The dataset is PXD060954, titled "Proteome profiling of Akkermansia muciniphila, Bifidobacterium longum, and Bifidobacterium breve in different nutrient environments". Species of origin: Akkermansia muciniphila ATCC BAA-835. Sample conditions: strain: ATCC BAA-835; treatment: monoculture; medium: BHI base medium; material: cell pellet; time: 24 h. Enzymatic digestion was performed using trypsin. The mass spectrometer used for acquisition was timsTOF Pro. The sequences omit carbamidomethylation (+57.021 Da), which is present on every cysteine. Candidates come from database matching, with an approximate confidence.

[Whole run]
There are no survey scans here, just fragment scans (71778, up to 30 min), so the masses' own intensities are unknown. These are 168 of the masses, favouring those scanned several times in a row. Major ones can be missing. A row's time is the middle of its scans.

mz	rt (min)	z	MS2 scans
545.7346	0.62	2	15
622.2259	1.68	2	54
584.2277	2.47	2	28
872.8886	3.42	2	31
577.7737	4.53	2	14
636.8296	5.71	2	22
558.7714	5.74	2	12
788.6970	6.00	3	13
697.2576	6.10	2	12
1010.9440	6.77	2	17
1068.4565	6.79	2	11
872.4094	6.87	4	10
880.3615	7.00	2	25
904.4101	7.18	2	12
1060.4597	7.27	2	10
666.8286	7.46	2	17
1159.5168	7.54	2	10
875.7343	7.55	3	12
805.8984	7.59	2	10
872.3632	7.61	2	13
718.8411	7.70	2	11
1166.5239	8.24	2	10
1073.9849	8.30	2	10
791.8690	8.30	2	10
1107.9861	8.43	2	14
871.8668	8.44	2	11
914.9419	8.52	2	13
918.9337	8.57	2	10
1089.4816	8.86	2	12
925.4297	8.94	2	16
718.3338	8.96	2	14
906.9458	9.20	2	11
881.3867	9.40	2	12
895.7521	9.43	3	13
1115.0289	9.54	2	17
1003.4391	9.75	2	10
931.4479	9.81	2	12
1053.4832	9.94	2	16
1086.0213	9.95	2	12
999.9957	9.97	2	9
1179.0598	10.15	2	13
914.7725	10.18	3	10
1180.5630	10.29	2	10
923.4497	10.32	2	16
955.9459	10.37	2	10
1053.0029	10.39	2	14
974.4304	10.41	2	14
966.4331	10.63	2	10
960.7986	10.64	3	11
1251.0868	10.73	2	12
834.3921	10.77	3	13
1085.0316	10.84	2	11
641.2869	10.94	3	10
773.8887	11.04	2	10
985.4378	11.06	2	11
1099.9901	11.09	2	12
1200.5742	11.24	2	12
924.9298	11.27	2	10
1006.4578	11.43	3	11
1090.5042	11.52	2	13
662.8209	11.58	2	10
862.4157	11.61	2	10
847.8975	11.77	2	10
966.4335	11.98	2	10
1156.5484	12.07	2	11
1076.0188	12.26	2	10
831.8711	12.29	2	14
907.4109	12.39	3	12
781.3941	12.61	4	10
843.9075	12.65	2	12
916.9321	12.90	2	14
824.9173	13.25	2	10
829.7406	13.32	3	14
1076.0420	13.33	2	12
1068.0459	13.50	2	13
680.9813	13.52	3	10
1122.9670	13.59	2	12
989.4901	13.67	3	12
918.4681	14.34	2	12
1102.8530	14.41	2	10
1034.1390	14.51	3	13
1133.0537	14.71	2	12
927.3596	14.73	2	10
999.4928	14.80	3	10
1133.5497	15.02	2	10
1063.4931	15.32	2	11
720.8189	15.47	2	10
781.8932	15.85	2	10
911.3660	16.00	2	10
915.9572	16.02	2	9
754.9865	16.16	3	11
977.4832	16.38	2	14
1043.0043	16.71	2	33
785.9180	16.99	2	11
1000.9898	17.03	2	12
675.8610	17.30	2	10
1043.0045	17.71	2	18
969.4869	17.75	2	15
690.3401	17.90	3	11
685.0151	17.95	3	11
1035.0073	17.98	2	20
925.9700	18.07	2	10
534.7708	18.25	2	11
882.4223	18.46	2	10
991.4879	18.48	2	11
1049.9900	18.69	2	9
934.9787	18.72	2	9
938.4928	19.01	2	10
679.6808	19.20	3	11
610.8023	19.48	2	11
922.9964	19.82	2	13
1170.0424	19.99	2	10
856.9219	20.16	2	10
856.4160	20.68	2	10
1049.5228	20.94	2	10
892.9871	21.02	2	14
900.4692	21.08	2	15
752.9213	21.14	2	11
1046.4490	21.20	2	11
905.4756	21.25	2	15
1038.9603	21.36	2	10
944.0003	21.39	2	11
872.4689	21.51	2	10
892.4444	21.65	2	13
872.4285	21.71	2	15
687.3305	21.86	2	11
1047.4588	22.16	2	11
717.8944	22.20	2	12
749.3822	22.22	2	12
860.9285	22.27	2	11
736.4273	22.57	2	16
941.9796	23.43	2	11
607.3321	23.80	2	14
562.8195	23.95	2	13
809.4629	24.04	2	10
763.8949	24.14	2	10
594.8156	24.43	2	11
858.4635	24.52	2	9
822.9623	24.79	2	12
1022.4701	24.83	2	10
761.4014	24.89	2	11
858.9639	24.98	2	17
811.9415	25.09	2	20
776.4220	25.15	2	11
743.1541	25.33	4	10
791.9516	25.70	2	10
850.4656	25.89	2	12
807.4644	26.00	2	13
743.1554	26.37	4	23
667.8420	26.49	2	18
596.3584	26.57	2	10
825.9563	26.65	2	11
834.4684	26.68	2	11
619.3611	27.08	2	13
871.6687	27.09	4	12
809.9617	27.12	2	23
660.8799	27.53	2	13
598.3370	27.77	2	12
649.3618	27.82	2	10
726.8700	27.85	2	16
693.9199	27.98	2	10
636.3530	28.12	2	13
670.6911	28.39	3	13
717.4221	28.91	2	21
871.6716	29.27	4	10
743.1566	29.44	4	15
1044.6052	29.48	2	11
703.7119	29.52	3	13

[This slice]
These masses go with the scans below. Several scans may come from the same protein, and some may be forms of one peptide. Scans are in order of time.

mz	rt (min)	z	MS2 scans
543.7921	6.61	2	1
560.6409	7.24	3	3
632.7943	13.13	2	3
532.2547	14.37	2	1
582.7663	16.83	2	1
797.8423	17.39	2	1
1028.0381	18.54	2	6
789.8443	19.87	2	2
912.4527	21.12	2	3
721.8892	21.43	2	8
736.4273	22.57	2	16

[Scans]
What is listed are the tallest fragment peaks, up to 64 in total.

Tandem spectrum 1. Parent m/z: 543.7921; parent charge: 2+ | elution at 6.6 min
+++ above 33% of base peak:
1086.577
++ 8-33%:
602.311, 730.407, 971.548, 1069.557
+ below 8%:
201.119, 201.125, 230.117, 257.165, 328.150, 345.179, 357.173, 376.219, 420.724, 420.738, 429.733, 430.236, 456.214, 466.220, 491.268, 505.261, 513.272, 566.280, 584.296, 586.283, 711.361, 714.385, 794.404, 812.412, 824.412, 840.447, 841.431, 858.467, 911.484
Likeliest peptide: DLQKPETQK
Confidence: near certain
Source protein: Thioredoxin domain-containing protein (Amuc_1635, B2UM11)
Fragment matches:
a2: 201.125
int PET: 328.150
b3: 357.173
y3: 376.219
y7-H2O++: 420.738
y7++: 429.733
y4: 505.261
y5-H2O: 584.296
y5: 602.311
b6: 711.361
y6: 730.407
b7-H2O: 794.404
b7: 812.412
y7-H2O: 840.447
y7-NH3: 841.431
y7: 858.467
y8: 971.548
precursor: 1086.577

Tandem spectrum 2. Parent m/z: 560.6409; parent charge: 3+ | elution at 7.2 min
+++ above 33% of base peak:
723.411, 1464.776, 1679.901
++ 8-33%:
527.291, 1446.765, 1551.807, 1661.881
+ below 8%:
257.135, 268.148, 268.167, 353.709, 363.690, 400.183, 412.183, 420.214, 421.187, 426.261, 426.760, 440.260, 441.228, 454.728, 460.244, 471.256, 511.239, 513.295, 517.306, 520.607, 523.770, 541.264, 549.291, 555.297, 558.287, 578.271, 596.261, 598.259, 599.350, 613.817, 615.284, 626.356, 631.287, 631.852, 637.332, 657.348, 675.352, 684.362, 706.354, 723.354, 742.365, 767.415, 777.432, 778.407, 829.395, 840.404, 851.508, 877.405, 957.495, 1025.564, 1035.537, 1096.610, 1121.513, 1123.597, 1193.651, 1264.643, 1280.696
Likeliest peptide: KSPSSPASSKPVSPPAR
Confidence: near certain
Source protein: Thioredoxin domain-containing protein (Amuc_1635, B2UM11)
Fragment matches:
y8++: 426.261
y8++ isotope: 426.760
y4: 440.260
int PASSK: 471.256
y10++: 513.295
y5: 527.291
y6: 626.356
y13-H2O++: 631.852
b7-H2O: 637.332
y14-H2O++: 675.352
y14++: 684.362
y7: 723.411
b8: 742.365
y16-H2O++: 767.415
b9: 829.395
y8: 851.508
b10: 957.495
y10: 1025.564
y11: 1096.610
y12: 1193.651
y13: 1280.696
y15-H2O: 1446.765
y15: 1464.776
y16: 1551.807
precursor: 1679.901

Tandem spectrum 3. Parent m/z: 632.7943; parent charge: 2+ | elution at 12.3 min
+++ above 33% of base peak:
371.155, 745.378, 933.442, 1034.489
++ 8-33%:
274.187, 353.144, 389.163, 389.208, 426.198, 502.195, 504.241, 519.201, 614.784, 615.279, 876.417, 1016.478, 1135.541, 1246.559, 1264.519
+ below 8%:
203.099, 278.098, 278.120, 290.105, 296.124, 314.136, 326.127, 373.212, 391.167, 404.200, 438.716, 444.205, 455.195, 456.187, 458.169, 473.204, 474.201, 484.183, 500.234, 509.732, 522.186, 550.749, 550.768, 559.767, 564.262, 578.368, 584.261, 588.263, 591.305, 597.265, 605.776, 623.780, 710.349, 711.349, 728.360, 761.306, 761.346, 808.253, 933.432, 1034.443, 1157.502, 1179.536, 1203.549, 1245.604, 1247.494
Likeliest peptide: ETTGMLQDDVR
Confidence: near certain
Source protein: Thioredoxin domain-containing protein (Amuc_1635, B2UM11)
Fragment matches:
a2: 203.099
y2: 274.187
b3-H2O: 314.136
b4-H2O: 371.155
b4: 389.163
y3: 389.208
y7++: 438.716
b5-H2O: 502.195
y4: 504.241
y10-NH3++: 559.767
b6-H2O: 615.279
precursor-H2O++: 623.780
y6-NH3: 728.360
y6: 745.378
b7: 761.346
y7: 876.417
y8: 933.442
y9-H2O: 1016.478
y9: 1034.489
y10: 1135.541

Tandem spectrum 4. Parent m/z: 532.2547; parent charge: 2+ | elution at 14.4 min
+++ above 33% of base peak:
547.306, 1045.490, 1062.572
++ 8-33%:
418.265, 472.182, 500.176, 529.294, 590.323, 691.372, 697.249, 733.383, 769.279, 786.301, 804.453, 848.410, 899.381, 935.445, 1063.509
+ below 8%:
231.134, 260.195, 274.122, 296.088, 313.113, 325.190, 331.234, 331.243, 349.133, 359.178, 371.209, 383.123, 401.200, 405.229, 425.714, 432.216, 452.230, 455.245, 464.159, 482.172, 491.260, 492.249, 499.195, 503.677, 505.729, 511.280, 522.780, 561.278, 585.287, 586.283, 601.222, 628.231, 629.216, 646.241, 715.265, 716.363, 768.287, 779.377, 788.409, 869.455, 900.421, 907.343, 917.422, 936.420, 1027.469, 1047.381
Likeliest peptide: QSDWESALK
Confidence: near certain
Source protein: Thioredoxin domain-containing protein (Amuc_1635, B2UM11)
Fragment matches:
y2: 260.195
b3-H2O: 313.113
y3: 331.234
int ESAL: 401.200
y4: 418.265
b4-H2O: 499.195
b4-NH3: 500.176
y5-H2O: 529.294
y5: 547.306
b5-H2O: 628.231
b5-NH3: 629.216
b5: 646.241
b6-H2O: 715.265
y6-NH3: 716.363
y6: 733.383
b7-H2O: 786.301
y7: 848.410
b8-H2O: 899.381
y8-H2O: 917.422
y8: 935.445

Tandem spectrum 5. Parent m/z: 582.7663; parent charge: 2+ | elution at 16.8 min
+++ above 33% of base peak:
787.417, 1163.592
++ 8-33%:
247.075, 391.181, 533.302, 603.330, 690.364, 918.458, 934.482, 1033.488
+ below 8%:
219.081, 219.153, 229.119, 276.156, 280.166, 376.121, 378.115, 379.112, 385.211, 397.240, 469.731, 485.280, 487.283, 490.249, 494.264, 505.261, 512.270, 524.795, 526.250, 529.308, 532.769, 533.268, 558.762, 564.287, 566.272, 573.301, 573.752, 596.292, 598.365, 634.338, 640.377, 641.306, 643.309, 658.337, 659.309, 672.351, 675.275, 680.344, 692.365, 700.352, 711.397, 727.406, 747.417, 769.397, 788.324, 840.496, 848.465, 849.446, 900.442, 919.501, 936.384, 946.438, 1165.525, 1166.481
Likeliest peptide: MDMPSLVDEK
Confidence: near certain
Source protein: Thioredoxin domain-containing protein (Amuc_1635, B2UM11)
Fragment matches:
a2: 219.081
b2: 247.075
y2: 276.156
b3: 378.115
y7-H2O++: 385.211
y3: 391.181
int PSLV: 397.240
y4: 490.249
int PSLVD: 512.270
precursor-H2O++: 573.752
y5: 603.330
y6-H2O: 672.351
b6: 675.275
y6: 690.364
y7-H2O: 769.397
y7: 787.417
y8-H2O: 900.442
y8: 918.458
y9: 1033.488

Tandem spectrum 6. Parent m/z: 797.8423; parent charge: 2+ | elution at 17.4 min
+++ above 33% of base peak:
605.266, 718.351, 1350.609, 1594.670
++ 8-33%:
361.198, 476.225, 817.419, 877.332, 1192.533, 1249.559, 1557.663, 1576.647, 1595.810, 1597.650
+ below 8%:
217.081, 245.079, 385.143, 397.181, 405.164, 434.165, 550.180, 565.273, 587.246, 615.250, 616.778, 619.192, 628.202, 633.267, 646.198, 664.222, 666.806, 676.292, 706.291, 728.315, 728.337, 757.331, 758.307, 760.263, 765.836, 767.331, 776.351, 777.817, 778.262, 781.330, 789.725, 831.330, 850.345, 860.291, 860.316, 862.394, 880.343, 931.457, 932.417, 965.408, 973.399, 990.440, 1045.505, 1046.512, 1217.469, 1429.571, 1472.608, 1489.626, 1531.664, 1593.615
Likeliest peptide: DETGM[Oxidation]NNVLEDWR
Confidence: near certain
Source protein: Thioredoxin domain-containing protein (Amuc_1635, B2UM11)
Fragment matches:
a2: 217.081
b2: 245.079
y2: 361.198
y3: 476.225
b5: 550.180
y4: 605.266
b6: 664.222
y11-H2O++: 666.806
y5: 718.351
b7: 778.262
y6: 817.419
b8: 877.332
y7: 931.457
b9-NH3: 973.399
y8: 1045.505
y9: 1192.533
b11-NH3: 1217.469
y10: 1249.559
y11: 1350.609
precursor: 1594.670

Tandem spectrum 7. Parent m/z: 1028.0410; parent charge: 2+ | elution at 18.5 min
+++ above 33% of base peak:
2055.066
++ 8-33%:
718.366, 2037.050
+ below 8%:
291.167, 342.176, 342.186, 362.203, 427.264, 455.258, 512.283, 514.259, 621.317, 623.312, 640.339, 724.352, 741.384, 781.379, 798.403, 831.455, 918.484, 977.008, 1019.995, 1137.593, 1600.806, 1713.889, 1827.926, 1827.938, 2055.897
Likeliest peptide: NLNIGQTGPEISLPSTAASGK
Confidence: near certain
Source protein: Thioredoxin domain-containing protein (Amuc_1635, B2UM11)
Fragment matches:
y3: 291.167
b3: 342.176
y4: 362.203
a4: 427.264
b4: 455.258
b5: 512.283
y7: 621.317
b6-NH3: 623.312
b6: 640.339
y8: 718.366
b7-NH3: 724.352
b7: 741.384
b8-NH3: 781.379
b8: 798.403
y9: 831.455
y10: 918.484
b11: 1137.593
y17: 1600.806
y18: 1713.889
y19: 1827.938
precursor: 2055.066

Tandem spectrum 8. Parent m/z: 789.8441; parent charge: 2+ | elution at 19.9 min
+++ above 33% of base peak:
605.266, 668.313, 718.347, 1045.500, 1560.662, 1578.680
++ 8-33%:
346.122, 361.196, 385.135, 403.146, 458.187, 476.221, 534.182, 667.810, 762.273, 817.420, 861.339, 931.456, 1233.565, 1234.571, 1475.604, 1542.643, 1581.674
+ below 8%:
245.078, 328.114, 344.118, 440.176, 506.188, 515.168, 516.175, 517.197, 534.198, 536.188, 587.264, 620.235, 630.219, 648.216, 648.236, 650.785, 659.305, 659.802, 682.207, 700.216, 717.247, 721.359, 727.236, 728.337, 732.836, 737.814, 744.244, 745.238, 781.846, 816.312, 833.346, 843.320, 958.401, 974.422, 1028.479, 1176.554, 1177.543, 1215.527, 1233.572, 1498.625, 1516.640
Compared with scan 6, the neutral mass is about 16.00 Da lighter. Shared peaks include scan 6's b2, y2, y3, y4, y5, y6, y7 and y8. Moved by the same mass: that scan's b5 to 534.182, b6 to 648.236, b7 to 762.273, b8 to 861.339, y9 to 1176.554.
Likeliest peptide: DETGMNNVLEDWR
Confidence: near certain
Source protein: Thioredoxin domain-containing protein (Amuc_1635, B2UM11)
Fragment matches:
b2: 245.078
b3-H2O: 328.114
b3: 346.122
y2: 361.196
b4-H2O: 385.135
b4: 403.146
y3: 476.221
a5: 506.188
b5-H2O: 516.175
b5: 534.182
y4-H2O: 587.264
y4: 605.266
a6: 620.235
b6-H2O: 630.219
b6: 648.236
y11-NH3++: 659.305
y11-NH3++ isotope: 659.802
y11++: 667.810
y11++ isotope: 668.313
y5: 718.347
b7-NH3: 745.238
b7: 762.273
y6: 817.420
a8: 833.346
b8-H2O: 843.320
b8: 861.339
y7: 931.456
b9: 974.422
y8-NH3: 1028.479
y8: 1045.500
y9: 1176.554
y10: 1233.572
precursor: 1578.680

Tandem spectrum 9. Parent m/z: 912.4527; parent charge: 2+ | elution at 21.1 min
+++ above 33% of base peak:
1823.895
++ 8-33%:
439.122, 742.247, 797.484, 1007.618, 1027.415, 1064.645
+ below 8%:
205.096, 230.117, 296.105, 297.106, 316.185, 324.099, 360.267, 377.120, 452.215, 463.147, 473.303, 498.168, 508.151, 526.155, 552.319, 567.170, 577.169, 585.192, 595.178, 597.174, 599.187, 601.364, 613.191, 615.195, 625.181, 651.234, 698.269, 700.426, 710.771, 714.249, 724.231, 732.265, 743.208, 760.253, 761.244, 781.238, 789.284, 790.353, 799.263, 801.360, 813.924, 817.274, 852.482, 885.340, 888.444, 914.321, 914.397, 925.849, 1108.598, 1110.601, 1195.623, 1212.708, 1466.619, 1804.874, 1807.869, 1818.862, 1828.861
Likeliest peptide: CYDSSFGPIPVQNIVK
Confidence: near certain
Source protein: Thioredoxin domain-containing protein (Amuc_1635, B2UM11)
Fragment matches:
int FG: 205.096
a2: 296.105
b2: 324.099
b3: 439.122
y4: 473.303
b4-H2O: 508.151
b4: 526.155
a5: 585.192
b5-H2O: 595.178
y5: 601.364
b5: 613.191
y6: 700.426
a6: 732.265
b6-H2O: 742.247
b6: 760.253
a7: 789.284
y7: 797.484
b7-H2O: 799.263
b7: 817.274
b8: 914.321
y9: 1007.618
b9: 1027.415
y10: 1064.645
precursor: 1823.895

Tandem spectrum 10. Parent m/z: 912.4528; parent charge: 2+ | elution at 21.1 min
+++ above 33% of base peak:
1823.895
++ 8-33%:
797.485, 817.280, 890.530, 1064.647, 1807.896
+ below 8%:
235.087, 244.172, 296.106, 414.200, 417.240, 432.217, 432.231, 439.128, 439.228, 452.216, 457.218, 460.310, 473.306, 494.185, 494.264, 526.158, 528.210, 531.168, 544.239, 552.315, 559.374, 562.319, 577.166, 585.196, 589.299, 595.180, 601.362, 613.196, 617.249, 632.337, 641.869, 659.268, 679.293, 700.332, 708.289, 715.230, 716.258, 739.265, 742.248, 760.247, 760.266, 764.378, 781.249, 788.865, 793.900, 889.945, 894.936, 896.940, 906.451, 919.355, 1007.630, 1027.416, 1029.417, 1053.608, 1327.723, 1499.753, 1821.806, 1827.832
The same precursor as scan 9 and at about the same time. Recurring here: scan 9's b6, b7, b9, y4, y5, y7, y9 and y10.
Likeliest peptide: CYDSSFGPIPVQNIVK
Confidence: near certain
Source protein: Thioredoxin domain-containing protein (Amuc_1635, B2UM11)
Fragment matches:
a2: 296.106
b3: 439.128
int PVQN: 439.228
y4: 473.306
b4: 526.158
int PVQNI: 552.315
a5: 585.196
b5-H2O: 595.180
y5: 601.362
b5: 613.196
b6-H2O: 742.248
b6: 760.266
y7: 797.485
b7: 817.280
y9: 1007.630
b9: 1027.416
y10: 1064.647
precursor: 1823.895

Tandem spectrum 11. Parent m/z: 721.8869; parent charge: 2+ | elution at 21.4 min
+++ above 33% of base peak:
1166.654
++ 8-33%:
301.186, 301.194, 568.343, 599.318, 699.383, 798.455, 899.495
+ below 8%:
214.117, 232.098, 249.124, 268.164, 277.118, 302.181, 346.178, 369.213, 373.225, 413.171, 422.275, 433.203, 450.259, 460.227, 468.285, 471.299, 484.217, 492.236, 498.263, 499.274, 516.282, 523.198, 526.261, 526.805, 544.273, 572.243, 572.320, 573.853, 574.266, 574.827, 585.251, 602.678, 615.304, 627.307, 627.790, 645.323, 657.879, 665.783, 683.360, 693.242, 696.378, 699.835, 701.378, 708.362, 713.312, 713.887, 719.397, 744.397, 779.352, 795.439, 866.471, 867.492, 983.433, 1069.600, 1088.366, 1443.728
Likeliest peptide: EFPGLTVMPVAPGK
Confidence: near certain
Source protein: Thioredoxin domain-containing protein (Amuc_1635, B2UM11)
Fragment matches:
a2: 249.124
int PGL: 268.164
b2: 277.118
y3: 301.186
a3: 346.178
int PGLT: 369.213
y9++: 450.259
y5: 471.299
a5: 516.282
b5-H2O: 526.261
b5: 544.273
y6: 568.343
y12-H2O++: 574.827
int PGLTVM: 599.318
b6-H2O: 627.307
b6: 645.323
y7: 699.383
b7: 744.397
y8: 798.455
y9: 899.495
y11: 1069.600
y12: 1166.654

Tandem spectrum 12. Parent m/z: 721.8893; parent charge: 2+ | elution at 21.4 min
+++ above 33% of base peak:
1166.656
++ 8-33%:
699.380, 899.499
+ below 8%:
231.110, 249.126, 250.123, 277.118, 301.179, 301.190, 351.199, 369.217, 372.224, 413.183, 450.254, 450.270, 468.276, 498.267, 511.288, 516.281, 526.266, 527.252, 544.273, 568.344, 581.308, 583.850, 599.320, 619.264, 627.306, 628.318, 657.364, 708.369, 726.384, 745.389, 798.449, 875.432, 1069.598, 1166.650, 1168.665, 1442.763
The same precursor as scan 11 and at about the same time. Shared peaks include scan 11's y3, y6, y7, y8, y9, y9++, y11 and y12.
Likeliest peptide: EFPGLTVMPVAPGK
Confidence: near certain
Source protein: Thioredoxin domain-containing protein (Amuc_1635, B2UM11)
Fragment matches:
a2: 249.126
b2: 277.118
y3: 301.190
y4: 372.224
b4-H2O: 413.183
y9++: 450.254
a5: 516.281
b5-H2O: 526.266
b5: 544.273
y6: 568.344
int PGLTVM: 599.320
b6-H2O: 627.306
y13++: 657.364
y7: 699.380
b7-H2O: 726.384
y8: 798.449
b8: 875.432
y9: 899.499
y11: 1069.598
y12: 1166.656
precursor: 1442.763

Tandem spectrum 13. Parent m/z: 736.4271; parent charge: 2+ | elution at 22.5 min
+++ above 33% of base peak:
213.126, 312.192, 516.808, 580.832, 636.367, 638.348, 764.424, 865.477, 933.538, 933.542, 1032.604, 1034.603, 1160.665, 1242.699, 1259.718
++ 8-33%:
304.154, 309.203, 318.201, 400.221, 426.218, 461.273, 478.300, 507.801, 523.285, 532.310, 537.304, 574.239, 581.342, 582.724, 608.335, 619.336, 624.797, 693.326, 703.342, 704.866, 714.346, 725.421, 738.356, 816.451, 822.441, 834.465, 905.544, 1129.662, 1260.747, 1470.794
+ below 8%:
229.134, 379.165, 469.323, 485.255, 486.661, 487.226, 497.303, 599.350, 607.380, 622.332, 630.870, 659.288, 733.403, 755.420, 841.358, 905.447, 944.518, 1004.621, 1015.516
Likeliest peptide: LTPQVYLLDPKGK
Confidence: very likely
Source protein: a variant or close relative of Thioredoxin domain-containing protein (Amuc_1635, B2UM11)
Fragment matches:
b3: 312.192
y9-H2O++: 507.801
y9++: 516.808
y10++: 580.832
y8: 933.542
y9: 1032.604
y10: 1160.665

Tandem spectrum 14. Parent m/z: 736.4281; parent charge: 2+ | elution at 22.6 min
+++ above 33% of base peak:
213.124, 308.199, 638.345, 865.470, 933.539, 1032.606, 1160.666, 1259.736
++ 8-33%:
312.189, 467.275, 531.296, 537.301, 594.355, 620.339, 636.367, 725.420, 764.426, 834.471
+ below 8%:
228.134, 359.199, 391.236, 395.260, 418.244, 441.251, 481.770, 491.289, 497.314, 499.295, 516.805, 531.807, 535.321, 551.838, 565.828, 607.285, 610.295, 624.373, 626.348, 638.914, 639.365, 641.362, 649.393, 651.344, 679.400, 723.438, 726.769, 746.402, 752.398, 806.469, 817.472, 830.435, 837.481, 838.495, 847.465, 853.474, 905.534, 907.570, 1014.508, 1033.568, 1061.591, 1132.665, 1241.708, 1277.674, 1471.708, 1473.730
Same precursor as scan 13 and at about the same time. The peaks in common include that scan's b3, y8, y9, y9++ and y10.
Likeliest peptide: LTPQVYLLDPKGK
Confidence: likely
Source protein: a variant or close relative of Thioredoxin domain-containing protein (Amuc_1635, B2UM11), if the peptide is right
Fragment matches:
b3: 312.189
y8++: 467.275
y9++: 516.805
b11-NH3++: 626.348
y8: 933.539
y9: 1032.606
y10: 1160.666

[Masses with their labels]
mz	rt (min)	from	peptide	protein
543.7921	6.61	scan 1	DLQKPETQK	Thioredoxin domain-containing protein (B2UM11)
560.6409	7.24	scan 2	KSPSSPASSKPVSPPAR	Thioredoxin domain-containing protein (B2UM11)
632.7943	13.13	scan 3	ETTGMLQDDVR	Thioredoxin domain-containing protein (B2UM11)
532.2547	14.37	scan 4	QSDWESALK	Thioredoxin domain-containing protein (B2UM11)
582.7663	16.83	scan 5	MDMPSLVDEK	Thioredoxin domain-containing protein (B2UM11)
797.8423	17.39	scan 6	DETGM[Oxidation]NNVLEDWR	Thioredoxin domain-containing protein (B2UM11)
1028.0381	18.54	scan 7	NLNIGQTGPEISLPSTAASGK	Thioredoxin domain-containing protein (B2UM11)
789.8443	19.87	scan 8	DETGMNNVLEDWR	Thioredoxin domain-containing protein (B2UM11)
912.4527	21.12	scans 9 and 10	CYDSSFGPIPVQNIVK	Thioredoxin domain-containing protein (B2UM11)
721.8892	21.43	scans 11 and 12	EFPGLTVMPVAPGK	Thioredoxin domain-containing protein (B2UM11)
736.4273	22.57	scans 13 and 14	LTPQVYLLDPKGK	a variant or close relative of Thioredoxin domain-containing protein (B2UM11)

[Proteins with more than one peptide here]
- Scans 1, 2, 3, 4, 5, 6, 7, 8, 9, 10, 11, 12 and 13: 10 peptides of Thioredoxin domain-containing protein (Amuc_1635, B2UM11) or of its close relatives. Scan 14 may belong here too.